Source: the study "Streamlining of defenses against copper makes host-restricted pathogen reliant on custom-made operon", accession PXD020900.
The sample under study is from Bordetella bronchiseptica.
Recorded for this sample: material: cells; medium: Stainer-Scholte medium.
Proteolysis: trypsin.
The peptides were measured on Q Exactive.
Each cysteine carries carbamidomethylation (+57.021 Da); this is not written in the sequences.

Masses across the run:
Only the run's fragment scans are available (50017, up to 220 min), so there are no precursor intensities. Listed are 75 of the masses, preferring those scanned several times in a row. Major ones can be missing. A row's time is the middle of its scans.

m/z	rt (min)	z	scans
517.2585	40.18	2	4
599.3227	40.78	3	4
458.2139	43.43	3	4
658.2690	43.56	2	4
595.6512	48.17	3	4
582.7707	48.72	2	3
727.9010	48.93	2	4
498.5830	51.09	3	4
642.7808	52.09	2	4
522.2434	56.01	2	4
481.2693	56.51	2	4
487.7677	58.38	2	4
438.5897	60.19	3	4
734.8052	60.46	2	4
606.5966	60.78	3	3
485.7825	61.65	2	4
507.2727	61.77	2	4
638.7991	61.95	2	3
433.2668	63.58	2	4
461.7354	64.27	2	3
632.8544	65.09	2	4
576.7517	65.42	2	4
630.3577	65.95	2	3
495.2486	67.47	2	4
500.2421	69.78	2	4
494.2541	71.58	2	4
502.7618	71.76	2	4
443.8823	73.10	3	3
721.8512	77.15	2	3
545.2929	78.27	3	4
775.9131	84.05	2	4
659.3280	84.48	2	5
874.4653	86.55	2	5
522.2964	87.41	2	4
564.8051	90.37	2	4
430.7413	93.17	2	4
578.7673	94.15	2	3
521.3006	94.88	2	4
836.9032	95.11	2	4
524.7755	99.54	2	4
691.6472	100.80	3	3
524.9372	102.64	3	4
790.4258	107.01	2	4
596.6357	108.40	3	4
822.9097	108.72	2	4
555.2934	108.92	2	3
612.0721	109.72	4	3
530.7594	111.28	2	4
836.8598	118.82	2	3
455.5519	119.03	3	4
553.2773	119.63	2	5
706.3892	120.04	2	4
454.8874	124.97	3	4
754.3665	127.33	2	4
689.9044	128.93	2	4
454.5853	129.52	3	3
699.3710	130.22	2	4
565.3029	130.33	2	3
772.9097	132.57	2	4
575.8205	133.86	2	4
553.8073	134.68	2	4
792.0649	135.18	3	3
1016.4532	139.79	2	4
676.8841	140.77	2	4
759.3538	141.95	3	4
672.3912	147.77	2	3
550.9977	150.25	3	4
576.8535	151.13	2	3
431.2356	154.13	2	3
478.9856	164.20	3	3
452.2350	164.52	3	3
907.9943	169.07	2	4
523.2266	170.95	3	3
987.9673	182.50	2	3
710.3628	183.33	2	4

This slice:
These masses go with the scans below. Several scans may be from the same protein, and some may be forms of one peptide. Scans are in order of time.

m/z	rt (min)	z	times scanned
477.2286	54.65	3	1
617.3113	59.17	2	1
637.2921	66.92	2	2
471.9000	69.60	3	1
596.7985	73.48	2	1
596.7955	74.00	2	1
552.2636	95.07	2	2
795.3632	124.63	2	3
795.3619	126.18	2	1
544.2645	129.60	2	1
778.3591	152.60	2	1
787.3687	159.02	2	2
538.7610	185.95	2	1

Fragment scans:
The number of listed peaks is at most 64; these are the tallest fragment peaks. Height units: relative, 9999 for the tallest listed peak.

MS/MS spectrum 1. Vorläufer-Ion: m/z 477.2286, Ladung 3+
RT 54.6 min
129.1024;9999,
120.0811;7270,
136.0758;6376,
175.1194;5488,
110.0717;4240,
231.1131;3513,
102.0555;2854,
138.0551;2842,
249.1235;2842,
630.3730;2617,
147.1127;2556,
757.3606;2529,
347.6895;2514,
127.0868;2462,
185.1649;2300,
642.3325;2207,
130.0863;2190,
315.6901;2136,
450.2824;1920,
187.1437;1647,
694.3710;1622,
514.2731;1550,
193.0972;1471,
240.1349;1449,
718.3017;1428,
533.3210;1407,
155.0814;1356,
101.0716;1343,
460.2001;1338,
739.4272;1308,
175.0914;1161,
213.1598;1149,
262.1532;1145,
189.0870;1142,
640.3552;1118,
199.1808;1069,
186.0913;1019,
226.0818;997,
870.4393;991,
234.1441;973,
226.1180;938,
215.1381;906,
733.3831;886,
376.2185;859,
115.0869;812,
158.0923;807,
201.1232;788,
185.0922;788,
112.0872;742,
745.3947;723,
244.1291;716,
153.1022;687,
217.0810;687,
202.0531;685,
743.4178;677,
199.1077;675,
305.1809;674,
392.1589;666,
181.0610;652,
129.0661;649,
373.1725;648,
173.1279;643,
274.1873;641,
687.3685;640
ID: EFSEKDPM[+15.9949]FKR
How sure: fairly confident
Next best: n/a
Protein: Periplasmic solute-binding protein (smoM, A0A0H3LLC8)
Peak assignments:
129.1024;9999 <unassigned>,
120.0811;7270 <F immonium>,
136.0758;6376 <unassigned>,
175.1194;5488 <y1>,
110.0717;4240 <unassigned>,
231.1131;3513 <unassigned>,
102.0555;2854 <a1>,
138.0551;2842 <unassigned>,
249.1235;2842 <a2>,
630.3730;2617 <y5-CH4SO>,
147.1127;2556 <unassigned>,
757.3606;2529 <unassigned>,
347.6895;2514 <y5^2>,
127.0868;2462 <unassigned>,
185.1649;2300 <unassigned>,
642.3325;2207 <unassigned>,
130.0863;2190 <unassigned>,
315.6901;2136 <y5-CH4SO^2>,
450.2824;1920 <y3>,
187.1437;1647 <unassigned>,
694.3710;1622 <y5>,
514.2731;1550 <unassigned>,
193.0972;1471 <unassigned>,
240.1349;1449 <unassigned>,
718.3017;1428 <b6-H2O>,
533.3210;1407 <y4-CH4SO>,
155.0814;1356 <unassigned>,
101.0716;1343 <unassigned>,
460.2001;1338 <int(SEKD)>,
739.4272;1308 <unassigned>,
175.0914;1161 <unassigned>,
213.1598;1149 <unassigned>,
262.1532;1145 <unassigned>,
189.0870;1142 <unassigned>,
640.3552;1118 <unassigned>,
199.1808;1069 <unassigned>,
186.0913;1019 <unassigned>,
226.0818;997 <unassigned>,
870.4393;991 <unassigned>,
234.1441;973 <unassigned>,
226.1180;938 <unassigned>,
215.1381;906 <unassigned>,
733.3831;886 <unassigned>,
376.2185;859 <unassigned>,
115.0869;812 <unassigned>,
158.0923;807 <y1-NH3>,
201.1232;788 <unassigned>,
185.0922;788 <unassigned>,
112.0872;742 <R-NH3 immonium>,
745.3947;723 <y6-CH4SO>,
244.1291;716 <unassigned>,
153.1022;687 <unassigned>,
217.0810;687 <unassigned>,
202.0531;685 <unassigned>,
743.4178;677 <unassigned>,
199.1077;675 <unassigned>,
305.1809;674 <unassigned>,
392.1589;666 <unassigned>,
181.0610;652 <unassigned>,
129.0661;649 <unassigned>,
373.1725;648 <int(EKD)>,
173.1279;643 <unassigned>,
274.1873;641 <unassigned>,
687.3685;640 <unassigned>

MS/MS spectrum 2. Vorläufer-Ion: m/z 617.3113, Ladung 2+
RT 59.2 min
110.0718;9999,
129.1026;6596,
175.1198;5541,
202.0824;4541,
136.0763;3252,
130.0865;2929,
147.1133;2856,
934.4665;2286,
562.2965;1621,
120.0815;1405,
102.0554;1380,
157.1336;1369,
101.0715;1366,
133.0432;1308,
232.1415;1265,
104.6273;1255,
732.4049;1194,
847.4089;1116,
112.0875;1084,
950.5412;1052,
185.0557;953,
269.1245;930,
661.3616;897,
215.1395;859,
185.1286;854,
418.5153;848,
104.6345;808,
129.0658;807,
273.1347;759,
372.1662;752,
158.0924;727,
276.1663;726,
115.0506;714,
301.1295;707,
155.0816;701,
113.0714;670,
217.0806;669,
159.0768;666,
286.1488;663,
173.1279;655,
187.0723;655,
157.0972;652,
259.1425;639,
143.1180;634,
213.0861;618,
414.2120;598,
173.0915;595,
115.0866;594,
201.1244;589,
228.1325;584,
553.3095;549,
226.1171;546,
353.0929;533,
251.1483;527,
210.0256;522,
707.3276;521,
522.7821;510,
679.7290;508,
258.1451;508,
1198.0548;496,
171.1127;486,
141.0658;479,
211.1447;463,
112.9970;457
ID: unidentified

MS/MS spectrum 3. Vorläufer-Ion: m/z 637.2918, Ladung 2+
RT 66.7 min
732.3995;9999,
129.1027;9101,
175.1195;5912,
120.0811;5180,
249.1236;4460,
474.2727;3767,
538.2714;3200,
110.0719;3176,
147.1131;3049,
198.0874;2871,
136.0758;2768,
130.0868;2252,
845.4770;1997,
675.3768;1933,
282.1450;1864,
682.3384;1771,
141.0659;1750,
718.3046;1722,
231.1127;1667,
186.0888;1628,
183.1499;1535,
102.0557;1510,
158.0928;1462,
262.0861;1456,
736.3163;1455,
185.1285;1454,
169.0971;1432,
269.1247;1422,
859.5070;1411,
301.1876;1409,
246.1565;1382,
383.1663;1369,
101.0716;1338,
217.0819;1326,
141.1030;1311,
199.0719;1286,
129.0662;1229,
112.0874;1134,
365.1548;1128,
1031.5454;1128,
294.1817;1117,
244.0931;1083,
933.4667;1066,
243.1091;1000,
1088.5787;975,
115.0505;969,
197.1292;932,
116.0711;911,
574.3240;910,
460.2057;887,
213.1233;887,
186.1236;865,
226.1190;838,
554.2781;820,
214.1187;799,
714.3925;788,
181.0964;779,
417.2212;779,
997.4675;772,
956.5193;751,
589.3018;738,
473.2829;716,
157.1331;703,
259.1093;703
ID: EFSEKDPM[+15.9949]FK
How sure: fairly confident
Next best: n/a
Protein: Periplasmic solute-binding protein (smoM, A0A0H3LLC8)
Peak assignments:
732.3995;9999 <unassigned>,
129.1027;9101 <y1-H2O>,
175.1195;5912 <unassigned>,
120.0811;5180 <F immonium>,
249.1236;4460 <a2>,
474.2727;3767 <y4-CH4SO>,
538.2714;3200 <y4>,
110.0719;3176 <unassigned>,
147.1131;3049 <y1>,
198.0874;2871 <unassigned>,
136.0758;2768 <unassigned>,
130.0868;2252 <y1-NH3>,
845.4770;1997 <unassigned>,
675.3768;1933 <unassigned>,
282.1450;1864 <unassigned>,
682.3384;1771 <unassigned>,
141.0659;1750 <unassigned>,
718.3046;1722 <b6-H2O>,
231.1127;1667 <unassigned>,
186.0888;1628 <unassigned>,
183.1499;1535 <unassigned>,
102.0557;1510 <a1>,
158.0928;1462 <unassigned>,
262.0861;1456 <unassigned>,
736.3163;1455 <b6>,
185.1285;1454 <unassigned>,
169.0971;1432 <unassigned>,
269.1247;1422 <unassigned>,
859.5070;1411 <unassigned>,
301.1876;1409 <unassigned>,
246.1565;1382 <unassigned>,
383.1663;1369 <unassigned>,
101.0716;1338 <unassigned>,
217.0819;1326 <unassigned>,
141.1030;1311 <unassigned>,
199.0719;1286 <unassigned>,
129.0662;1229 <unassigned>,
112.0874;1134 <unassigned>,
365.1548;1128 <unassigned>,
1031.5454;1128 <unassigned>,
294.1817;1117 <y2>,
244.0931;1083 <unassigned>,
933.4667;1066 <y8-CH4SO>,
243.1091;1000 <unassigned>,
1088.5787;975 <unassigned>,
115.0505;969 <unassigned>,
197.1292;932 <unassigned>,
116.0711;911 <unassigned>,
574.3240;910 <unassigned>,
460.2057;887 <int(SEKD)>,
213.1233;887 <unassigned>,
186.1236;865 <unassigned>,
226.1190;838 <unassigned>,
554.2781;820 <unassigned>,
214.1187;799 <unassigned>,
714.3925;788 <unassigned>,
181.0964;779 <unassigned>,
417.2212;779 <unassigned>,
997.4675;772 <y8>,
956.5193;751 <unassigned>,
589.3018;738 <y5-CH4SO>,
473.2829;716 <unassigned>,
157.1331;703 <unassigned>,
259.1093;703 <b2-H2O>

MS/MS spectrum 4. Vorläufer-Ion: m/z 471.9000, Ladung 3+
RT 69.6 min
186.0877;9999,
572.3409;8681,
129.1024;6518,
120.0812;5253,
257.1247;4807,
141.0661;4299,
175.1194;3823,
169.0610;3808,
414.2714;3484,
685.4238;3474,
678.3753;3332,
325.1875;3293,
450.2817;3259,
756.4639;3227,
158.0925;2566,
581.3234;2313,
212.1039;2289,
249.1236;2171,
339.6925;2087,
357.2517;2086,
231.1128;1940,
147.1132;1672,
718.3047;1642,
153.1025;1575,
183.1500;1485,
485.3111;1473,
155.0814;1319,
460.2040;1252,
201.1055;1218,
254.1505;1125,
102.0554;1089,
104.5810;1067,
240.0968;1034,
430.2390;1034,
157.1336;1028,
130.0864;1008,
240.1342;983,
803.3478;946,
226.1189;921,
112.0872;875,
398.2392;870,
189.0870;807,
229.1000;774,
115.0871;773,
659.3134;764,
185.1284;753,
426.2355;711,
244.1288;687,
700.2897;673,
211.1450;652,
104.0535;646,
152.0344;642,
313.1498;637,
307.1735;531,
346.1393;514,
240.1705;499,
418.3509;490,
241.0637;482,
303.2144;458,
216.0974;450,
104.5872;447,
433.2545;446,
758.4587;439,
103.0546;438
Compared with scan 1, this peptide measures about 15.99 Da lighter. Shared peaks include scan 1's y1 and y3. Moved by the same mass, divided by the ion's charge: scan 1's y5 to 678.38, y5^2 to 339.69.
ID: EFSEKDPMFKR
How sure: confident
Next best: n/a
Protein: Periplasmic solute-binding protein (smoM, A0A0H3LLC8)
Peak assignments:
186.0877;9999 <unassigned>,
572.3409;8681 <unassigned>,
129.1024;6518 <unassigned>,
120.0812;5253 <F immonium>,
257.1247;4807 <unassigned>,
141.0661;4299 <unassigned>,
175.1194;3823 <y1>,
169.0610;3808 <unassigned>,
414.2714;3484 <unassigned>,
685.4238;3474 <unassigned>,
678.3753;3332 <y5>,
325.1875;3293 <unassigned>,
450.2817;3259 <y3>,
756.4639;3227 <unassigned>,
158.0925;2566 <y1-NH3>,
581.3234;2313 <y4>,
212.1039;2289 <unassigned>,
249.1236;2171 <a2>,
339.6925;2087 <y5^2>,
357.2517;2086 <unassigned>,
231.1128;1940 <unassigned>,
147.1132;1672 <unassigned>,
718.3047;1642 <b6-H2O>,
153.1025;1575 <unassigned>,
183.1500;1485 <unassigned>,
485.3111;1473 <unassigned>,
155.0814;1319 <unassigned>,
460.2040;1252 <int(SEKD)>,
201.1055;1218 <unassigned>,
254.1505;1125 <unassigned>,
102.0554;1089 <a1>,
104.5810;1067 <unassigned>,
240.0968;1034 <unassigned>,
430.2390;1034 <unassigned>,
157.1336;1028 <unassigned>,
130.0864;1008 <unassigned>,
240.1342;983 <unassigned>,
803.3478;946 <unassigned>,
226.1189;921 <unassigned>,
112.0872;875 <R-NH3 immonium>,
398.2392;870 <unassigned>,
189.0870;807 <unassigned>,
229.1000;774 <unassigned>,
115.0871;773 <unassigned>,
659.3134;764 <unassigned>,
185.1284;753 <unassigned>,
426.2355;711 <unassigned>,
244.1288;687 <unassigned>,
700.2897;673 <unassigned>,
211.1450;652 <unassigned>,
104.0535;646 <M immonium>,
152.0344;642 <unassigned>,
313.1498;637 <unassigned>,
307.1735;531 <unassigned>,
346.1393;514 <b3-H2O>,
240.1705;499 <unassigned>,
418.3509;490 <unassigned>,
241.0637;482 <unassigned>,
303.2144;458 <y2>,
216.0974;450 <unassigned>,
104.5872;447 <unassigned>,
433.2545;446 <y3-NH3>,
758.4587;439 <unassigned>,
103.0546;438 <unassigned>
Further peaks fit a co-eluting peptide: ANAISAGPIK, 2+, precursor 471.28. Ions: 147.11 [y1]; 186.09 [b2]; 257.12 [b3]; 357.25 [y3]; 414.27 [y4]; 485.31 [y5]; 572.34 [y6]; 685.42 [y7]; 756.46 [y8]

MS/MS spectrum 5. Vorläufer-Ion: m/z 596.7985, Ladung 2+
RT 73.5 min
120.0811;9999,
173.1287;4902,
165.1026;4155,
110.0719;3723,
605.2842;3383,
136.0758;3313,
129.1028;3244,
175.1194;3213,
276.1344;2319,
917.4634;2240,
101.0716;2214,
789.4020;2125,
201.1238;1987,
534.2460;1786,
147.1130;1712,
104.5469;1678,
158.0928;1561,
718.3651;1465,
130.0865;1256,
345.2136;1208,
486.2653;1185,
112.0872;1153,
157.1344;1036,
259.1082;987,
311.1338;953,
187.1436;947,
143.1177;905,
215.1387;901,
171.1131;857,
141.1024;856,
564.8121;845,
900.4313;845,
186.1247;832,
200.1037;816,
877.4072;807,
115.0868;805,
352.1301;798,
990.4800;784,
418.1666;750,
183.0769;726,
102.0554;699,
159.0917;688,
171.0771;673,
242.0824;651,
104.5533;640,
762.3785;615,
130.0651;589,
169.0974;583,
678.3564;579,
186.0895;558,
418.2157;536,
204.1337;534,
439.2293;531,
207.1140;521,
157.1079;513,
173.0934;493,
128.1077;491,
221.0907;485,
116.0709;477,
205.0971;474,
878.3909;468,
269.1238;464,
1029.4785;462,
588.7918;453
ID: FQQALAGACAR
How sure: confident
Next best: n/a
Protein: PAS domain protein (L490_2108, A0ABR4RFW3)
Peak assignments:
120.0811;9999 <F immonium>,
173.1287;4902 <unassigned>,
165.1026;4155 <unassigned>,
110.0719;3723 <unassigned>,
605.2842;3383 <y6>,
136.0758;3313 <unassigned>,
129.1028;3244 <unassigned>,
175.1194;3213 <y1>,
276.1344;2319 <b2>,
917.4634;2240 <y9>,
101.0716;2214 <Q immonium>,
789.4020;2125 <y8>,
201.1238;1987 <unassigned>,
534.2460;1786 <y5>,
147.1130;1712 <unassigned>,
104.5469;1678 <unassigned>,
158.0928;1561 <y1-NH3>,
718.3651;1465 <y7>,
130.0865;1256 <unassigned>,
345.2136;1208 <unassigned>,
486.2653;1185 <unassigned>,
112.0872;1153 <R-NH3 immonium>,
157.1344;1036 <unassigned>,
259.1082;987 <b2-NH3>,
311.1338;953 <unassigned>,
187.1436;947 <unassigned>,
143.1177;905 <unassigned>,
215.1387;901 <unassigned>,
171.1131;857 <unassigned>,
141.1024;856 <unassigned>,
564.8121;845 <unassigned>,
900.4313;845 <y9-NH3>,
186.1247;832 <unassigned>,
200.1037;816 <int(AGA)>,
877.4072;807 <unassigned>,
115.0868;805 <unassigned>,
352.1301;798 <unassigned>,
990.4800;784 <unassigned>,
418.1666;750 <unassigned>,
183.0769;726 <unassigned>,
102.0554;699 <unassigned>,
159.0917;688 <unassigned>,
171.0771;673 <unassigned>,
242.0824;651 <unassigned>,
104.5533;640 <unassigned>,
762.3785;615 <unassigned>,
130.0651;589 <unassigned>,
169.0974;583 <unassigned>,
678.3564;579 <unassigned>,
186.0895;558 <unassigned>,
418.2157;536 <unassigned>,
204.1337;534 <unassigned>,
439.2293;531 <unassigned>,
207.1140;521 <unassigned>,
157.1079;513 <y1-H2O>,
173.0934;493 <unassigned>,
128.1077;491 <unassigned>,
221.0907;485 <unassigned>,
116.0709;477 <unassigned>,
205.0971;474 <unassigned>,
878.3909;468 <unassigned>,
269.1238;464 <unassigned>,
1029.4785;462 <unassigned>,
588.7918;453 <unassigned>

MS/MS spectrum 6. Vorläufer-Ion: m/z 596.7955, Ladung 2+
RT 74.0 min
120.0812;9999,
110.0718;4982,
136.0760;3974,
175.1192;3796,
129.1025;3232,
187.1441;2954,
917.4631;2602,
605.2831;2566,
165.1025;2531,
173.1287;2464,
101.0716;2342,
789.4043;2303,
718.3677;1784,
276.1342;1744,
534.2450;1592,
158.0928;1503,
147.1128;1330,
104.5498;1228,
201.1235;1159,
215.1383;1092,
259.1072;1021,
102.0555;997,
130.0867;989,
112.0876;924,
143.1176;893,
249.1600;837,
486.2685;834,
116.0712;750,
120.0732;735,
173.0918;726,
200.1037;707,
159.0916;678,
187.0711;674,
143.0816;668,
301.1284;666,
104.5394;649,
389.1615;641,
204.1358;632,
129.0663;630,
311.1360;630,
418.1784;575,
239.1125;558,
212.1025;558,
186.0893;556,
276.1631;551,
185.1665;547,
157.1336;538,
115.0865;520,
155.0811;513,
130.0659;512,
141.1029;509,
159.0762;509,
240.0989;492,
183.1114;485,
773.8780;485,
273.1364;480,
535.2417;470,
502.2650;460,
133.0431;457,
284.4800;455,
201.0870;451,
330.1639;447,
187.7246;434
Same precursor as scan 5. The peaks in common include scan 5's b2, y1, y5, y6, y7, y8 and y9.
ID: FQQALAGACAR
How sure: confident
Next best: n/a
Protein: PAS domain protein (L490_2108, A0ABR4RFW3)
Peak assignments:
120.0812;9999 <F immonium>,
110.0718;4982 <unassigned>,
136.0760;3974 <unassigned>,
175.1192;3796 <y1>,
129.1025;3232 <unassigned>,
187.1441;2954 <unassigned>,
917.4631;2602 <y9>,
605.2831;2566 <y6>,
165.1025;2531 <unassigned>,
173.1287;2464 <unassigned>,
101.0716;2342 <Q immonium>,
789.4043;2303 <y8>,
718.3677;1784 <y7>,
276.1342;1744 <b2>,
534.2450;1592 <y5>,
158.0928;1503 <y1-NH3>,
147.1128;1330 <unassigned>,
104.5498;1228 <unassigned>,
201.1235;1159 <unassigned>,
215.1383;1092 <unassigned>,
259.1072;1021 <b2-NH3>,
102.0555;997 <unassigned>,
130.0867;989 <unassigned>,
112.0876;924 <R-NH3 immonium>,
143.1176;893 <unassigned>,
249.1600;837 <unassigned>,
486.2685;834 <unassigned>,
116.0712;750 <unassigned>,
120.0732;735 <unassigned>,
173.0918;726 <unassigned>,
200.1037;707 <int(AGA)>,
159.0916;678 <unassigned>,
187.0711;674 <unassigned>,
143.0816;668 <unassigned>,
301.1284;666 <unassigned>,
104.5394;649 <unassigned>,
389.1615;641 <y3-NH3>,
204.1358;632 <unassigned>,
129.0663;630 <unassigned>,
311.1360;630 <unassigned>,
418.1784;575 <unassigned>,
239.1125;558 <unassigned>,
212.1025;558 <unassigned>,
186.0893;556 <unassigned>,
276.1631;551 <unassigned>,
185.1665;547 <unassigned>,
157.1336;538 <unassigned>,
115.0865;520 <unassigned>,
155.0811;513 <unassigned>,
130.0659;512 <unassigned>,
141.1029;509 <unassigned>,
159.0762;509 <unassigned>,
240.0989;492 <unassigned>,
183.1114;485 <unassigned>,
773.8780;485 <unassigned>,
273.1364;480 <unassigned>,
535.2417;470 <unassigned>,
502.2650;460 <unassigned>,
133.0431;457 <C(cam) immonium>,
284.4800;455 <unassigned>,
201.0870;451 <unassigned>,
330.1639;447 <unassigned>,
187.7246;434 <unassigned>

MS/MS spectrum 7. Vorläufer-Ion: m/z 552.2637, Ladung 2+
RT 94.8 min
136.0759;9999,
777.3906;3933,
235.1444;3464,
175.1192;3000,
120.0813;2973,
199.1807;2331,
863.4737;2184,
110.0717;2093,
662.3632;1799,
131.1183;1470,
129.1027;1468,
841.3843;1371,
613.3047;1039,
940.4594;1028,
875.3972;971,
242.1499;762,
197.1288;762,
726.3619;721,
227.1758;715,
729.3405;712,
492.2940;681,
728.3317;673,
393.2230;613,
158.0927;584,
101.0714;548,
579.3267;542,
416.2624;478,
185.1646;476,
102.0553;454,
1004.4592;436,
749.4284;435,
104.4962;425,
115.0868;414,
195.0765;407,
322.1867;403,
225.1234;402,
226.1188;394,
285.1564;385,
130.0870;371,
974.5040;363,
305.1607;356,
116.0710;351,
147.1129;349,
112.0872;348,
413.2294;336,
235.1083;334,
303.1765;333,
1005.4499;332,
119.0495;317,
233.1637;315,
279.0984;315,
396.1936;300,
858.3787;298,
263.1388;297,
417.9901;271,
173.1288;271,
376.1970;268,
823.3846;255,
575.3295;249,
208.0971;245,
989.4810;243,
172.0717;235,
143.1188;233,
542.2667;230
ID: VYDSM[+15.9949]VAFR
How sure: confident
Next best: n/a
Protein: Periplasmic solute-binding protein (smoM, A0A0H3LLC8)
Peak assignments:
136.0759;9999 <Y immonium>,
777.3906;3933 <y7-CH4SO>,
235.1444;3464 <a2>,
175.1192;3000 <y1>,
120.0813;2973 <F immonium>,
199.1807;2331 <unassigned>,
863.4737;2184 <unassigned>,
110.0717;2093 <unassigned>,
662.3632;1799 <y6-CH4SO>,
131.1183;1470 <unassigned>,
129.1027;1468 <unassigned>,
841.3843;1371 <y7>,
613.3047;1039 <unassigned>,
940.4594;1028 <unassigned>,
875.3972;971 <unassigned>,
242.1499;762 <unassigned>,
197.1288;762 <unassigned>,
726.3619;721 <y6>,
227.1758;715 <unassigned>,
729.3405;712 <unassigned>,
492.2940;681 <y4>,
728.3317;673 <unassigned>,
393.2230;613 <y3>,
158.0927;584 <y1-NH3>,
101.0714;548 <unassigned>,
579.3267;542 <unassigned>,
416.2624;478 <unassigned>,
185.1646;476 <unassigned>,
102.0553;454 <unassigned>,
1004.4592;436 <y8>,
749.4284;435 <unassigned>,
104.4962;425 <unassigned>,
115.0868;414 <unassigned>,
195.0765;407 <unassigned>,
322.1867;403 <y2>,
225.1234;402 <unassigned>,
226.1188;394 <unassigned>,
285.1564;385 <unassigned>,
130.0870;371 <unassigned>,
974.5040;363 <unassigned>,
305.1607;356 <y2-NH3>,
116.0710;351 <unassigned>,
147.1129;349 <unassigned>,
112.0872;348 <R-NH3 immonium>,
413.2294;336 <unassigned>,
235.1083;334 <unassigned>,
303.1765;333 <unassigned>,
1005.4499;332 <unassigned>,
119.0495;317 <unassigned>,
233.1637;315 <unassigned>,
279.0984;315 <int(YD)>,
396.1936;300 <unassigned>,
858.3787;298 <unassigned>,
263.1388;297 <b2>,
417.9901;271 <unassigned>,
173.1288;271 <unassigned>,
376.1970;268 <y3-NH3>,
823.3846;255 <y7-H2O>,
575.3295;249 <y5-CH4SO>,
208.0971;245 <unassigned>,
989.4810;243 <unassigned>,
172.0717;235 <unassigned>,
143.1188;233 <unassigned>,
542.2667;230 <unassigned>
Further peaks fit a co-eluting peptide: LQNGLYIQR, 2+, precursor 552.81. Ions: 242.15 [b2]; 303.18 [y2]; 416.26 [y3]; 579.33 [y4]; 749.43 [y6]; 863.47 [y7]

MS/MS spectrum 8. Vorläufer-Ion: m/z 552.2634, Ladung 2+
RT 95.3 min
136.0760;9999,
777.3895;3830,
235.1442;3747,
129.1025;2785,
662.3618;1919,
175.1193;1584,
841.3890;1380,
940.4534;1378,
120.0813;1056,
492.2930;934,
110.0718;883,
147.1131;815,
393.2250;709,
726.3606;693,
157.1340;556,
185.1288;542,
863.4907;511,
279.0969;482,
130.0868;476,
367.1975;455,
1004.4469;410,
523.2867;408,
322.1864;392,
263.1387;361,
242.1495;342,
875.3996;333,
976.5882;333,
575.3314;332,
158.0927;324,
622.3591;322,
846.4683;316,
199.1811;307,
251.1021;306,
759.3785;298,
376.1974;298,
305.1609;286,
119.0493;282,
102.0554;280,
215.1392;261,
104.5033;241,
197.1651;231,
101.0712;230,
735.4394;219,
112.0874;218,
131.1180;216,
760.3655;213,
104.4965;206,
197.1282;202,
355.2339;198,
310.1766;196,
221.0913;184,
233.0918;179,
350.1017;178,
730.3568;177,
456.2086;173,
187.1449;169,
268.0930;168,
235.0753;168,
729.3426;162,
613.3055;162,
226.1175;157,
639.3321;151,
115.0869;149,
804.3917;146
Same precursor as scan 7. Recurring here: scan 7's b2, y1, y2, y3, y4, y6, y7 and y8.
ID: VYDSM[+15.9949]VAFR
How sure: confident
Next best: n/a
Protein: Periplasmic solute-binding protein (smoM, A0A0H3LLC8)
Peak assignments:
136.0760;9999 <Y immonium>,
777.3895;3830 <y7-CH4SO>,
235.1442;3747 <a2>,
129.1025;2785 <unassigned>,
662.3618;1919 <y6-CH4SO>,
175.1193;1584 <y1>,
841.3890;1380 <y7>,
940.4534;1378 <y8-CH4SO>,
120.0813;1056 <F immonium>,
492.2930;934 <y4>,
110.0718;883 <unassigned>,
147.1131;815 <unassigned>,
393.2250;709 <y3>,
726.3606;693 <y6>,
157.1340;556 <unassigned>,
185.1288;542 <unassigned>,
863.4907;511 <unassigned>,
279.0969;482 <int(YD)>,
130.0868;476 <unassigned>,
367.1975;455 <unassigned>,
1004.4469;410 <y8>,
523.2867;408 <unassigned>,
322.1864;392 <y2>,
263.1387;361 <b2>,
242.1495;342 <unassigned>,
875.3996;333 <unassigned>,
976.5882;333 <unassigned>,
575.3314;332 <y5-CH4SO>,
158.0927;324 <y1-NH3>,
622.3591;322 <unassigned>,
846.4683;316 <unassigned>,
199.1811;307 <unassigned>,
251.1021;306 <int(YD-CO)>,
759.3785;298 <unassigned>,
376.1974;298 <y3-NH3>,
305.1609;286 <y2-NH3>,
119.0493;282 <unassigned>,
102.0554;280 <unassigned>,
215.1392;261 <unassigned>,
104.5033;241 <unassigned>,
197.1651;231 <unassigned>,
101.0712;230 <unassigned>,
735.4394;219 <unassigned>,
112.0874;218 <R-NH3 immonium>,
131.1180;216 <unassigned>,
760.3655;213 <unassigned>,
104.4965;206 <unassigned>,
197.1282;202 <unassigned>,
355.2339;198 <unassigned>,
310.1766;196 <unassigned>,
221.0913;184 <unassigned>,
233.0918;179 <unassigned>,
350.1017;178 <int(DSM[+15.9949])>,
730.3568;177 <unassigned>,
456.2086;173 <unassigned>,
187.1449;169 <unassigned>,
268.0930;168 <unassigned>,
235.0753;168 <int(SM[+15.9949])>,
729.3426;162 <unassigned>,
613.3055;162 <unassigned>,
226.1175;157 <unassigned>,
639.3321;151 <y5>,
115.0869;149 <unassigned>,
804.3917;146 <unassigned>

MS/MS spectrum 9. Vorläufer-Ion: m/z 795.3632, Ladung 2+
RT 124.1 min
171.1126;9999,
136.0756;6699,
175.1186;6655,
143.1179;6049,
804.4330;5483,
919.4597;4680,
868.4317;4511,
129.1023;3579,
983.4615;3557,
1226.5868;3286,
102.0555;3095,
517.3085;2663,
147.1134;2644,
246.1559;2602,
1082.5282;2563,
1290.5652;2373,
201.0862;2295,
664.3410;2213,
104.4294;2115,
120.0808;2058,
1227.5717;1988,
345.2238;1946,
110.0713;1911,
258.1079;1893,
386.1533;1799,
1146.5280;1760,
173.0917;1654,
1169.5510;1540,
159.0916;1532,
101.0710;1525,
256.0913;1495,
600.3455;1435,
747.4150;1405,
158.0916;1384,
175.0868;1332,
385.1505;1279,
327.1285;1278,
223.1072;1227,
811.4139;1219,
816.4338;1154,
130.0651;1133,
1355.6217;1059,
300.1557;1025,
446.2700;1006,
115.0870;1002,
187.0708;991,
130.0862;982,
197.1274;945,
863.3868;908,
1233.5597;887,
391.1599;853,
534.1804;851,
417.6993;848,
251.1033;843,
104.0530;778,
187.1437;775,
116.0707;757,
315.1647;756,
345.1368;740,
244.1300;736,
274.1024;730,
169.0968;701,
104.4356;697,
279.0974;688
ID: VAEGSYDGFM[+15.9949]ATVAR
How sure: confident
Next best: n/a
Protein: Periplasmic solute-binding protein (smoM, A0A0H3LLC8)
Peak assignments:
171.1126;9999 <b2>,
136.0756;6699 <Y immonium>,
175.1186;6655 <y1>,
143.1179;6049 <a2>,
804.4330;5483 <y8-CH4SO>,
919.4597;4680 <y9-CH4SO>,
868.4317;4511 <y8>,
129.1023;3579 <unassigned>,
983.4615;3557 <y9>,
1226.5868;3286 <unassigned>,
102.0555;3095 <E immonium>,
517.3085;2663 <y5>,
147.1134;2644 <unassigned>,
246.1559;2602 <y2>,
1082.5282;2563 <y10-CH4SO>,
1290.5652;2373 <y12>,
201.0862;2295 <int(AE)>,
664.3410;2213 <y6>,
104.4294;2115 <unassigned>,
120.0808;2058 <F immonium>,
1227.5717;1988 <unassigned>,
345.2238;1946 <y3>,
110.0713;1911 <unassigned>,
258.1079;1893 <int(AEG)>,
386.1533;1799 <unassigned>,
1146.5280;1760 <y10>,
173.0917;1654 <int(AT)>,
1169.5510;1540 <y11-CH4SO>,
159.0916;1532 <unassigned>,
101.0710;1525 <unassigned>,
256.0913;1495 <int(EGS-H2O)>,
600.3455;1435 <y6-CH4SO>,
747.4150;1405 <y7-CH4SO>,
158.0916;1384 <y1-NH3>,
175.0868;1332 <unassigned>,
385.1505;1279 <unassigned>,
327.1285;1278 <unassigned>,
223.1072;1227 <int(SY-CO)>,
811.4139;1219 <y7>,
816.4338;1154 <unassigned>,
130.0651;1133 <unassigned>,
1355.6217;1059 <y13-CH4SO>,
300.1557;1025 <b3>,
446.2700;1006 <y4>,
115.0870;1002 <unassigned>,
187.0708;991 <int(EG)>,
130.0862;982 <unassigned>,
197.1274;945 <unassigned>,
863.3868;908 <unassigned>,
1233.5597;887 <y11>,
391.1599;853 <unassigned>,
534.1804;851 <unassigned>,
417.6993;848 <unassigned>,
251.1033;843 <int(SY)>,
104.0530;778 <M immonium>,
187.1437;775 <unassigned>,
116.0707;757 <unassigned>,
315.1647;756 <unassigned>,
345.1368;740 <unassigned>,
244.1300;736 <unassigned>,
274.1024;730 <int(EGS)>,
169.0968;701 <unassigned>,
104.4356;697 <unassigned>,
279.0974;688 <int(YD)>

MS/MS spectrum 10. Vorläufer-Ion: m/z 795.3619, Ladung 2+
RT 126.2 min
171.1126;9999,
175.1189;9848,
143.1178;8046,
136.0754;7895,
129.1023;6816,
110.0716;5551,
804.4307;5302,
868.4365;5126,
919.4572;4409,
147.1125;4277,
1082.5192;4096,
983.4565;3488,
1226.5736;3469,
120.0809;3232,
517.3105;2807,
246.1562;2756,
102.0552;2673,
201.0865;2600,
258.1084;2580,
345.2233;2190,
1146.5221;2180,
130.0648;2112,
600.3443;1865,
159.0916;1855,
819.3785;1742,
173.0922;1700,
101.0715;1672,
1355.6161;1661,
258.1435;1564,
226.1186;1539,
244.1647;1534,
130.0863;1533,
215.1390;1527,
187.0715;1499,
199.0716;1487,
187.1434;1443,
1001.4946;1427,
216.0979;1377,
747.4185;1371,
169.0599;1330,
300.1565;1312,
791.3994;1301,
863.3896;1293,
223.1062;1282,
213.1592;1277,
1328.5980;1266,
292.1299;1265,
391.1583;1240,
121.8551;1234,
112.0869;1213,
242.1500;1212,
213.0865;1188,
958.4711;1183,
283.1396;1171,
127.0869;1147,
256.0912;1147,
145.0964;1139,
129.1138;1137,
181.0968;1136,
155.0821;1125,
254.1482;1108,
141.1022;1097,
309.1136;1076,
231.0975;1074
Same precursor as scan 9, but 2 min later. Recurring here: scan 9's b3, y1, y2, y3, y5, y8, y9 and y10.
ID: VAEGSYDGFM[+15.9949]ATVAR
How sure: fairly confident
Next best: n/a
Protein: Periplasmic solute-binding protein (smoM, A0A0H3LLC8)
Peak assignments:
171.1126;9999 <b2>,
175.1189;9848 <y1>,
143.1178;8046 <a2>,
136.0754;7895 <Y immonium>,
129.1023;6816 <unassigned>,
110.0716;5551 <unassigned>,
804.4307;5302 <y8-CH4SO>,
868.4365;5126 <y8>,
919.4572;4409 <y9-CH4SO>,
147.1125;4277 <unassigned>,
1082.5192;4096 <y10-CH4SO>,
983.4565;3488 <y9>,
1226.5736;3469 <y12-CH4SO>,
120.0809;3232 <F immonium>,
517.3105;2807 <y5>,
246.1562;2756 <y2>,
102.0552;2673 <E immonium>,
201.0865;2600 <unassigned>,
258.1084;2580 <int(AEG)>,
345.2233;2190 <y3>,
1146.5221;2180 <y10>,
130.0648;2112 <unassigned>,
600.3443;1865 <y6-CH4SO>,
159.0916;1855 <unassigned>,
819.3785;1742 <unassigned>,
173.0922;1700 <unassigned>,
101.0715;1672 <unassigned>,
1355.6161;1661 <y13-CH4SO>,
258.1435;1564 <unassigned>,
226.1186;1539 <unassigned>,
244.1647;1534 <unassigned>,
130.0863;1533 <unassigned>,
215.1390;1527 <unassigned>,
187.0715;1499 <unassigned>,
199.0716;1487 <unassigned>,
187.1434;1443 <unassigned>,
1001.4946;1427 <unassigned>,
216.0979;1377 <unassigned>,
747.4185;1371 <y7-CH4SO>,
169.0599;1330 <unassigned>,
300.1565;1312 <b3>,
791.3994;1301 <unassigned>,
863.3896;1293 <unassigned>,
223.1062;1282 <unassigned>,
213.1592;1277 <unassigned>,
1328.5980;1266 <unassigned>,
292.1299;1265 <unassigned>,
391.1583;1240 <unassigned>,
121.8551;1234 <unassigned>,
112.0869;1213 <R-NH3 immonium>,
242.1500;1212 <unassigned>,
213.0865;1188 <unassigned>,
958.4711;1183 <unassigned>,
283.1396;1171 <unassigned>,
127.0869;1147 <unassigned>,
256.0912;1147 <unassigned>,
145.0964;1139 <unassigned>,
129.1138;1137 <R immonium>,
181.0968;1136 <unassigned>,
155.0821;1125 <unassigned>,
254.1482;1108 <unassigned>,
141.1022;1097 <unassigned>,
309.1136;1076 <unassigned>,
231.0975;1074 <unassigned>

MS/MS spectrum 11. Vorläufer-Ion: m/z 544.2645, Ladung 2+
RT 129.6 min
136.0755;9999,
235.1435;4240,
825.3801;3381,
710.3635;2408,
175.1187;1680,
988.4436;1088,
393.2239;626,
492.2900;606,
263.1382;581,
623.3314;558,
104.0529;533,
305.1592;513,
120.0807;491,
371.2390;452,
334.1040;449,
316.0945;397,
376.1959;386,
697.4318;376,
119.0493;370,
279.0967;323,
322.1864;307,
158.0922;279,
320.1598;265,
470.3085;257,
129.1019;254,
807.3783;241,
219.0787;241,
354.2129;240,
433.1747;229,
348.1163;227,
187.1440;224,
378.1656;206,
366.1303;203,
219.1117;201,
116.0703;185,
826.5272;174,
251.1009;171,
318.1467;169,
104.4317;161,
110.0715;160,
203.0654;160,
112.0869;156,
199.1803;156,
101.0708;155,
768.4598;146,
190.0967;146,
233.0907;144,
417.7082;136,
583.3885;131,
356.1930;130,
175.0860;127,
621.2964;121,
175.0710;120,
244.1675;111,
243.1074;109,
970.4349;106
Relative to scan 8, this peptide measures about 16.00 Da lighter. The peaks in common include that scan's b2, y1, y2, y3 and y4. Shifted by that mass: that scan's y5 to 623.33, y6 to 710.36, y8 to 988.44.
ID: VYDSMVAFR
How sure: confident
Next best: n/a
Protein: Periplasmic solute-binding protein (smoM, A0A0H3LLC8)
Peak assignments:
136.0755;9999 <Y immonium>,
235.1435;4240 <a2>,
825.3801;3381 <unassigned>,
710.3635;2408 <y6>,
175.1187;1680 <y1>,
988.4436;1088 <y8>,
393.2239;626 <y3>,
492.2900;606 <y4>,
263.1382;581 <b2>,
623.3314;558 <y5>,
104.0529;533 <M immonium>,
305.1592;513 <y2-NH3>,
120.0807;491 <F immonium>,
371.2390;452 <unassigned>,
334.1040;449 <int(DSM)>,
316.0945;397 <int(DSM-H2O)>,
376.1959;386 <y3-NH3>,
697.4318;376 <unassigned>,
119.0493;370 <unassigned>,
279.0967;323 <int(YD)>,
322.1864;307 <y2>,
158.0922;279 <y1-NH3>,
320.1598;265 <unassigned>,
470.3085;257 <unassigned>,
129.1019;254 <unassigned>,
807.3783;241 <y7-H2O>,
219.0787;241 <int(SM)>,
354.2129;240 <unassigned>,
433.1747;229 <int(DSMV)>,
348.1163;227 <int(YDS-H2O)>,
187.1440;224 <unassigned>,
378.1656;206 <b3>,
366.1303;203 <int(YDS)>,
219.1117;201 <int(AF)>,
116.0703;185 <unassigned>,
826.5272;174 <unassigned>,
251.1009;171 <int(YD-CO)>,
318.1467;169 <int(SMV)>,
104.4317;161 <unassigned>,
110.0715;160 <unassigned>,
203.0654;160 <int(DS)>,
112.0869;156 <R-NH3 immonium>,
199.1803;156 <unassigned>,
101.0708;155 <unassigned>,
768.4598;146 <unassigned>,
190.0967;146 <unassigned>,
233.0907;144 <unassigned>,
417.7082;136 <unassigned>,
583.3885;131 <unassigned>,
356.1930;130 <unassigned>,
175.0860;127 <unassigned>,
621.2964;121 <unassigned>,
175.0710;120 <int(DS-CO)>,
244.1675;111 <unassigned>,
243.1074;109 <unassigned>,
970.4349;106 <y8-H2O>

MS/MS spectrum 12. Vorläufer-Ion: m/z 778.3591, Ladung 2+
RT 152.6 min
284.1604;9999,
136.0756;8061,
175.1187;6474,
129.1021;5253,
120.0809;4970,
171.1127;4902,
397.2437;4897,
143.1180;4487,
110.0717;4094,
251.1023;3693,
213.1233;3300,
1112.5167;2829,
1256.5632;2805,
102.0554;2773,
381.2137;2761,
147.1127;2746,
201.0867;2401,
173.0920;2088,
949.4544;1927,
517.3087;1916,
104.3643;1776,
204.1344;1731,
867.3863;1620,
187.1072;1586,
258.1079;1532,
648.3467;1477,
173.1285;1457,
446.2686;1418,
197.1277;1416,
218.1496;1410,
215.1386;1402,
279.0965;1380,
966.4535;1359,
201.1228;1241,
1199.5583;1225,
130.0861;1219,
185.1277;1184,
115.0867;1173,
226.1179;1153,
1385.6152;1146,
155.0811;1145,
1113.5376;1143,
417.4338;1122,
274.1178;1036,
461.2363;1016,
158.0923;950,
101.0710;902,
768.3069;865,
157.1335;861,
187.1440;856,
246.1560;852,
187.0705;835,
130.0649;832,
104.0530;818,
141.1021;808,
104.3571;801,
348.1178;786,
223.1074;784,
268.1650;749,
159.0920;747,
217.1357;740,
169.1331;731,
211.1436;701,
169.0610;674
Compared with scan 10, the neutral mass is about 34.01 Da lighter. The peaks in common include scan 10's b2, y1, y2 and y5. Moved by the same mass: scan 10's y9 to 949.45, y10 to 1112.52.
ID: VAEGSYD[-18.0106]GFMATVAR
How sure: fairly confident
Next best: n/a
Protein: Periplasmic solute-binding protein (smoM, A0A0H3LLC8)
Peak assignments:
284.1604;9999 <unassigned>,
136.0756;8061 <Y immonium>,
175.1187;6474 <y1>,
129.1021;5253 <unassigned>,
120.0809;4970 <F immonium>,
171.1127;4902 <b2>,
397.2437;4897 <unassigned>,
143.1180;4487 <a2>,
110.0717;4094 <unassigned>,
251.1023;3693 <unassigned>,
213.1233;3300 <unassigned>,
1112.5167;2829 <y10>,
1256.5632;2805 <y12>,
102.0554;2773 <E immonium>,
381.2137;2761 <unassigned>,
147.1127;2746 <unassigned>,
201.0867;2401 <unassigned>,
173.0920;2088 <unassigned>,
949.4544;1927 <y9>,
517.3087;1916 <y5>,
104.3643;1776 <unassigned>,
204.1344;1731 <unassigned>,
867.3863;1620 <unassigned>,
187.1072;1586 <unassigned>,
258.1079;1532 <int(AEG)>,
648.3467;1477 <y6>,
173.1285;1457 <unassigned>,
446.2686;1418 <y4>,
197.1277;1416 <unassigned>,
218.1496;1410 <unassigned>,
215.1386;1402 <unassigned>,
279.0965;1380 <unassigned>,
966.4535;1359 <unassigned>,
201.1228;1241 <unassigned>,
1199.5583;1225 <y11>,
130.0861;1219 <unassigned>,
185.1277;1184 <unassigned>,
115.0867;1173 <unassigned>,
226.1179;1153 <unassigned>,
1385.6152;1146 <y13>,
155.0811;1145 <unassigned>,
1113.5376;1143 <unassigned>,
417.4338;1122 <unassigned>,
274.1178;1036 <unassigned>,
461.2363;1016 <unassigned>,
158.0923;950 <y1-NH3>,
101.0710;902 <unassigned>,
768.3069;865 <unassigned>,
157.1335;861 <unassigned>,
187.1440;856 <unassigned>,
246.1560;852 <y2>,
187.0705;835 <unassigned>,
130.0649;832 <unassigned>,
104.0530;818 <M immonium>,
141.1021;808 <unassigned>,
104.3571;801 <unassigned>,
348.1178;786 <int(SYD[-18.0106])>,
223.1074;784 <unassigned>,
268.1650;749 <unassigned>,
159.0920;747 <unassigned>,
217.1357;740 <unassigned>,
169.1331;731 <unassigned>,
211.1436;701 <unassigned>,
169.0610;674 <unassigned>

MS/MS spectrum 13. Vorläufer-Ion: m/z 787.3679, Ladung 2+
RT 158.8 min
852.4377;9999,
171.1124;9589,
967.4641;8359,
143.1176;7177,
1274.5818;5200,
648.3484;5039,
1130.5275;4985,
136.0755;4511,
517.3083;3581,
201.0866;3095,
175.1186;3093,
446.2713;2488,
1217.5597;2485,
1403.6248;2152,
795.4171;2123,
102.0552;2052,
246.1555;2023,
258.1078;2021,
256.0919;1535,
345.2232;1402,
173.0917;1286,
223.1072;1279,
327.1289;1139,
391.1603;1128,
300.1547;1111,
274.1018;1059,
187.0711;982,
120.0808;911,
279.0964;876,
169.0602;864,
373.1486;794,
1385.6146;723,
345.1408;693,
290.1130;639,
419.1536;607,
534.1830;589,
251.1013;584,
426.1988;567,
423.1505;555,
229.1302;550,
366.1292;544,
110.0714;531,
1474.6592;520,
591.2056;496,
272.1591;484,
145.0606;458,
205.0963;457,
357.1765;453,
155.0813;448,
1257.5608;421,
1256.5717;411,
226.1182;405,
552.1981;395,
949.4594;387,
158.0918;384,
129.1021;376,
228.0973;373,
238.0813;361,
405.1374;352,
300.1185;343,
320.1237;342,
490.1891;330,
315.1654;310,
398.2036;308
Against scan 10, this peptide measures about 15.99 Da lighter. The peaks in common include scan 10's b2, b3, y1, y2, y3 and y5. Shifted by that mass: that scan's y8 to 852.44, y9 to 967.46, y10 to 1130.53.
ID: VAEGSYDGFMATVAR
How sure: confident
Next best: n/a
Protein: Periplasmic solute-binding protein (smoM, A0A0H3LLC8)
Peak assignments:
852.4377;9999 <y8>,
171.1124;9589 <b2>,
967.4641;8359 <y9>,
143.1176;7177 <a2>,
1274.5818;5200 <y12>,
648.3484;5039 <y6>,
1130.5275;4985 <y10>,
136.0755;4511 <Y immonium>,
517.3083;3581 <y5>,
201.0866;3095 <int(AE)>,
175.1186;3093 <y1>,
446.2713;2488 <y4>,
1217.5597;2485 <y11>,
1403.6248;2152 <y13>,
795.4171;2123 <y7>,
102.0552;2052 <E immonium>,
246.1555;2023 <y2>,
258.1078;2021 <int(AEG)>,
256.0919;1535 <int(EGS-H2O)>,
345.2232;1402 <y3>,
173.0917;1286 <int(AT)>,
223.1072;1279 <int(SY-CO)>,
327.1289;1139 <unassigned>,
391.1603;1128 <unassigned>,
300.1547;1111 <b3>,
274.1018;1059 <int(EGS)>,
187.0711;982 <int(EG)>,
120.0808;911 <F immonium>,
279.0964;876 <int(YD)>,
169.0602;864 <int(EG-H2O)>,
373.1486;794 <unassigned>,
1385.6146;723 <y13-H2O>,
345.1408;693 <int(AEGS)>,
290.1130;639 <unassigned>,
419.1536;607 <unassigned>,
534.1830;589 <unassigned>,
251.1013;584 <int(SY)>,
426.1988;567 <b5-H2O>,
423.1505;555 <int(GSYD)>,
229.1302;550 <y2-NH3>,
366.1292;544 <int(SYD)>,
110.0714;531 <unassigned>,
1474.6592;520 <y14>,
591.2056;496 <unassigned>,
272.1591;484 <a3>,
145.0606;458 <int(GS)>,
205.0963;457 <int(GF)>,
357.1765;453 <b4>,
155.0813;448 <int(AT-H2O)>,
1257.5608;421 <y12-NH3>,
1256.5717;411 <y12-H2O>,
226.1182;405 <unassigned>,
552.1981;395 <unassigned>,
949.4594;387 <y9-H2O>,
158.0918;384 <y1-NH3>,
129.1021;376 <unassigned>,
228.0973;373 <unassigned>,
238.0813;361 <unassigned>,
405.1374;352 <unassigned>,
300.1185;343 <unassigned>,
320.1237;342 <int(DGF)>,
490.1891;330 <unassigned>,
315.1654;310 <unassigned>,
398.2036;308 <unassigned>

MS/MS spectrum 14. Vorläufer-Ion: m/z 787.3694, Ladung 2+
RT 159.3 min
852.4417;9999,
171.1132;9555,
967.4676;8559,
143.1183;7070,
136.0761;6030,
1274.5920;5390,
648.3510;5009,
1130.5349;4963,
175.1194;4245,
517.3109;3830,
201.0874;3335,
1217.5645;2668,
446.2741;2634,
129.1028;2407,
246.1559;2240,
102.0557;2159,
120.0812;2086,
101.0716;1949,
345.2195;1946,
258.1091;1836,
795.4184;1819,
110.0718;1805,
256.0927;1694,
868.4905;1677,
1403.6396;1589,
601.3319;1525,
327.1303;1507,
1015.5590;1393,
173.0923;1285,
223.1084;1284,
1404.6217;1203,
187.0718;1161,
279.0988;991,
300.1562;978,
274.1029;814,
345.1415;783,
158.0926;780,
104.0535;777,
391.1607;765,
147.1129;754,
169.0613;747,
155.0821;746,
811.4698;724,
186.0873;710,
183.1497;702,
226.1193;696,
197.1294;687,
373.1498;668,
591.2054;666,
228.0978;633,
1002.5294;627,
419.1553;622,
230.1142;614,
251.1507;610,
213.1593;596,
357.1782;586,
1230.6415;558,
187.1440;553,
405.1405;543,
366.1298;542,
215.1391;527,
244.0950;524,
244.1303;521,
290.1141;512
The same precursor as scan 13. Shared peaks include that scan's y6, y7, y8, y9, y10, y11, y12 and y13.
ID: VAEGSYDGFMATVAR
How sure: confident
Next best: n/a
Protein: Periplasmic solute-binding protein (smoM, A0A0H3LLC8)
Peak assignments:
852.4417;9999 <y8>,
171.1132;9555 <b2>,
967.4676;8559 <y9>,
143.1183;7070 <a2>,
136.0761;6030 <Y immonium>,
1274.5920;5390 <y12>,
648.3510;5009 <y6>,
1130.5349;4963 <y10>,
175.1194;4245 <y1>,
517.3109;3830 <y5>,
201.0874;3335 <int(AE)>,
1217.5645;2668 <y11>,
446.2741;2634 <y4>,
129.1028;2407 <unassigned>,
246.1559;2240 <y2>,
102.0557;2159 <E immonium>,
120.0812;2086 <F immonium>,
101.0716;1949 <unassigned>,
345.2195;1946 <unassigned>,
258.1091;1836 <int(AEG)>,
795.4184;1819 <y7>,
110.0718;1805 <unassigned>,
256.0927;1694 <int(EGS-H2O)>,
868.4905;1677 <unassigned>,
1403.6396;1589 <y13>,
601.3319;1525 <unassigned>,
327.1303;1507 <unassigned>,
1015.5590;1393 <unassigned>,
173.0923;1285 <int(AT)>,
223.1084;1284 <unassigned>,
1404.6217;1203 <unassigned>,
187.0718;1161 <int(EG)>,
279.0988;991 <int(YD)>,
300.1562;978 <b3>,
274.1029;814 <int(EGS)>,
345.1415;783 <int(AEGS)>,
158.0926;780 <y1-NH3>,
104.0535;777 <M immonium>,
391.1607;765 <unassigned>,
147.1129;754 <unassigned>,
169.0613;747 <int(EG-H2O)>,
155.0821;746 <int(AT-H2O)>,
811.4698;724 <unassigned>,
186.0873;710 <unassigned>,
183.1497;702 <unassigned>,
226.1193;696 <unassigned>,
197.1294;687 <unassigned>,
373.1498;668 <unassigned>,
591.2054;666 <unassigned>,
228.0978;633 <unassigned>,
1002.5294;627 <unassigned>,
419.1553;622 <unassigned>,
230.1142;614 <unassigned>,
251.1507;610 <unassigned>,
213.1593;596 <unassigned>,
357.1782;586 <b4>,
1230.6415;558 <unassigned>,
187.1440;553 <unassigned>,
405.1405;543 <unassigned>,
366.1298;542 <int(SYD)>,
215.1391;527 <unassigned>,
244.0950;524 <unassigned>,
244.1303;521 <unassigned>,
290.1141;512 <unassigned>
Further peaks fit a co-eluting peptide: LTQSQFGPIPISER, 2+, precursor 786.92. Ions: 215.14 [b2]; 601.33 [y5]; 811.47 [y7]; 868.49 [y8]; 1015.56 [y9]

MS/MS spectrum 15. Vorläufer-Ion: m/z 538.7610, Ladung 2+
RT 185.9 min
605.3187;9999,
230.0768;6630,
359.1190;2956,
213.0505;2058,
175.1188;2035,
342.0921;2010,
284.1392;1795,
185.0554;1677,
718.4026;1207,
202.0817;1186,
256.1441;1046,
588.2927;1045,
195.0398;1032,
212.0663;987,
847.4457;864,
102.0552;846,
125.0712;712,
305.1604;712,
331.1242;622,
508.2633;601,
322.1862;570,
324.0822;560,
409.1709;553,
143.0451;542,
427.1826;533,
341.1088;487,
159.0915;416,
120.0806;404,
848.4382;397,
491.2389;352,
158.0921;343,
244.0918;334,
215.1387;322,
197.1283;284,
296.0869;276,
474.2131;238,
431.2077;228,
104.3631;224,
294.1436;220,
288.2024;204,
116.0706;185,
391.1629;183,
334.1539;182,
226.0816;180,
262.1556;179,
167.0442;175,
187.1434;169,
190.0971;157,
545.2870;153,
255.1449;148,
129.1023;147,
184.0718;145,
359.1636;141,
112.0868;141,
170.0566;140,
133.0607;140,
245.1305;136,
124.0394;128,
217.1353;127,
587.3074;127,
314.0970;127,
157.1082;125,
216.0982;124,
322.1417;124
ID: DNEIPWFR
How sure: confident
Next best: n/a
Protein: Periplasmic solute-binding protein (smoM, A0A0H3LLC8)
Peak assignments:
605.3187;9999 <y4>,
230.0768;6630 <b2>,
359.1190;2956 <b3>,
213.0505;2058 <b2-NH3>,
175.1188;2035 <y1>,
342.0921;2010 <b3-NH3>,
284.1392;1795 <int(PW)>,
185.0554;1677 <unassigned>,
718.4026;1207 <y5>,
202.0817;1186 <a2>,
256.1441;1046 <int(PW-CO)>,
588.2927;1045 <y4-NH3>,
195.0398;1032 <unassigned>,
212.0663;987 <b2-H2O>,
847.4457;864 <y6>,
102.0552;846 <E immonium>,
125.0712;712 <unassigned>,
305.1604;712 <y2-NH3>,
331.1242;622 <a3>,
508.2633;601 <y3>,
322.1862;570 <y2>,
324.0822;560 <unassigned>,
409.1709;553 <unassigned>,
143.0451;542 <unassigned>,
427.1826;533 <unassigned>,
341.1088;487 <b3-H2O>,
159.0915;416 <W immonium>,
120.0806;404 <F immonium>,
848.4382;397 <unassigned>,
491.2389;352 <y3-NH3>,
158.0921;343 <y1-NH3>,
244.0918;334 <int(NE)>,
215.1387;322 <unassigned>,
197.1283;284 <unassigned>,
296.0869;276 <unassigned>,
474.2131;238 <unassigned>,
431.2077;228 <int(PWF)>,
104.3631;224 <unassigned>,
294.1436;220 <unassigned>,
288.2024;204 <unassigned>,
116.0706;185 <unassigned>,
391.1629;183 <unassigned>,
334.1539;182 <int(WF)>,
226.0816;180 <int(NE-H2O)>,
262.1556;179 <unassigned>,
167.0442;175 <unassigned>,
187.1434;169 <unassigned>,
190.0971;157 <unassigned>,
545.2870;153 <unassigned>,
255.1449;148 <unassigned>,
129.1023;147 <unassigned>,
184.0718;145 <unassigned>,
359.1636;141 <unassigned>,
112.0868;141 <R-NH3 immonium>,
170.0566;140 <unassigned>,
133.0607;140 <unassigned>,
245.1305;136 <unassigned>,
124.0394;128 <unassigned>,
217.1353;127 <unassigned>,
587.3074;127 <y4-H2O>,
314.0970;127 <unassigned>,
157.1082;125 <y1-H2O>,
216.0982;124 <int(NE-CO)>,
322.1417;124 <unassigned>

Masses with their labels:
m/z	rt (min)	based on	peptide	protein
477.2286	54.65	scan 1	EFSEKDPM[+15.9949]FKR	smoM
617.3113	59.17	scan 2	unlabelled	-
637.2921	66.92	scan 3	EFSEKDPM[+15.9949]FK	smoM
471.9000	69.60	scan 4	EFSEKDPMFKR	smoM
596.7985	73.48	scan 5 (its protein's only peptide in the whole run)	FQQALAGACAR	PAS domain protein (A0ABR4RFW3) (rests on one peptide)
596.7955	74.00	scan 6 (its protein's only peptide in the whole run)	FQQALAGACAR	PAS domain protein (A0ABR4RFW3) (rests on one peptide)
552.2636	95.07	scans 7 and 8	VYDSM[+15.9949]VAFR	smoM
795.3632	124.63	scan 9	VAEGSYDGFM[+15.9949]ATVAR	smoM
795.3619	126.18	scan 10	VAEGSYDGFM[+15.9949]ATVAR	smoM
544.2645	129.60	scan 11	VYDSMVAFR	smoM
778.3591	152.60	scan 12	VAEGSYD[-18.0106]GFMATVAR	smoM
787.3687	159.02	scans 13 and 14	VAEGSYDGFMATVAR	smoM
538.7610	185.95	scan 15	DNEIPWFR	smoM

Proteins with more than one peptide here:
- Scans 1, 3, 4, 7, 8, 9, 10, 11, 12, 13, 14 and 15: 5 peptides of Periplasmic solute-binding protein (smoM, A0A0H3LLC8). These scans cover residues 320-362 of its 364 residues.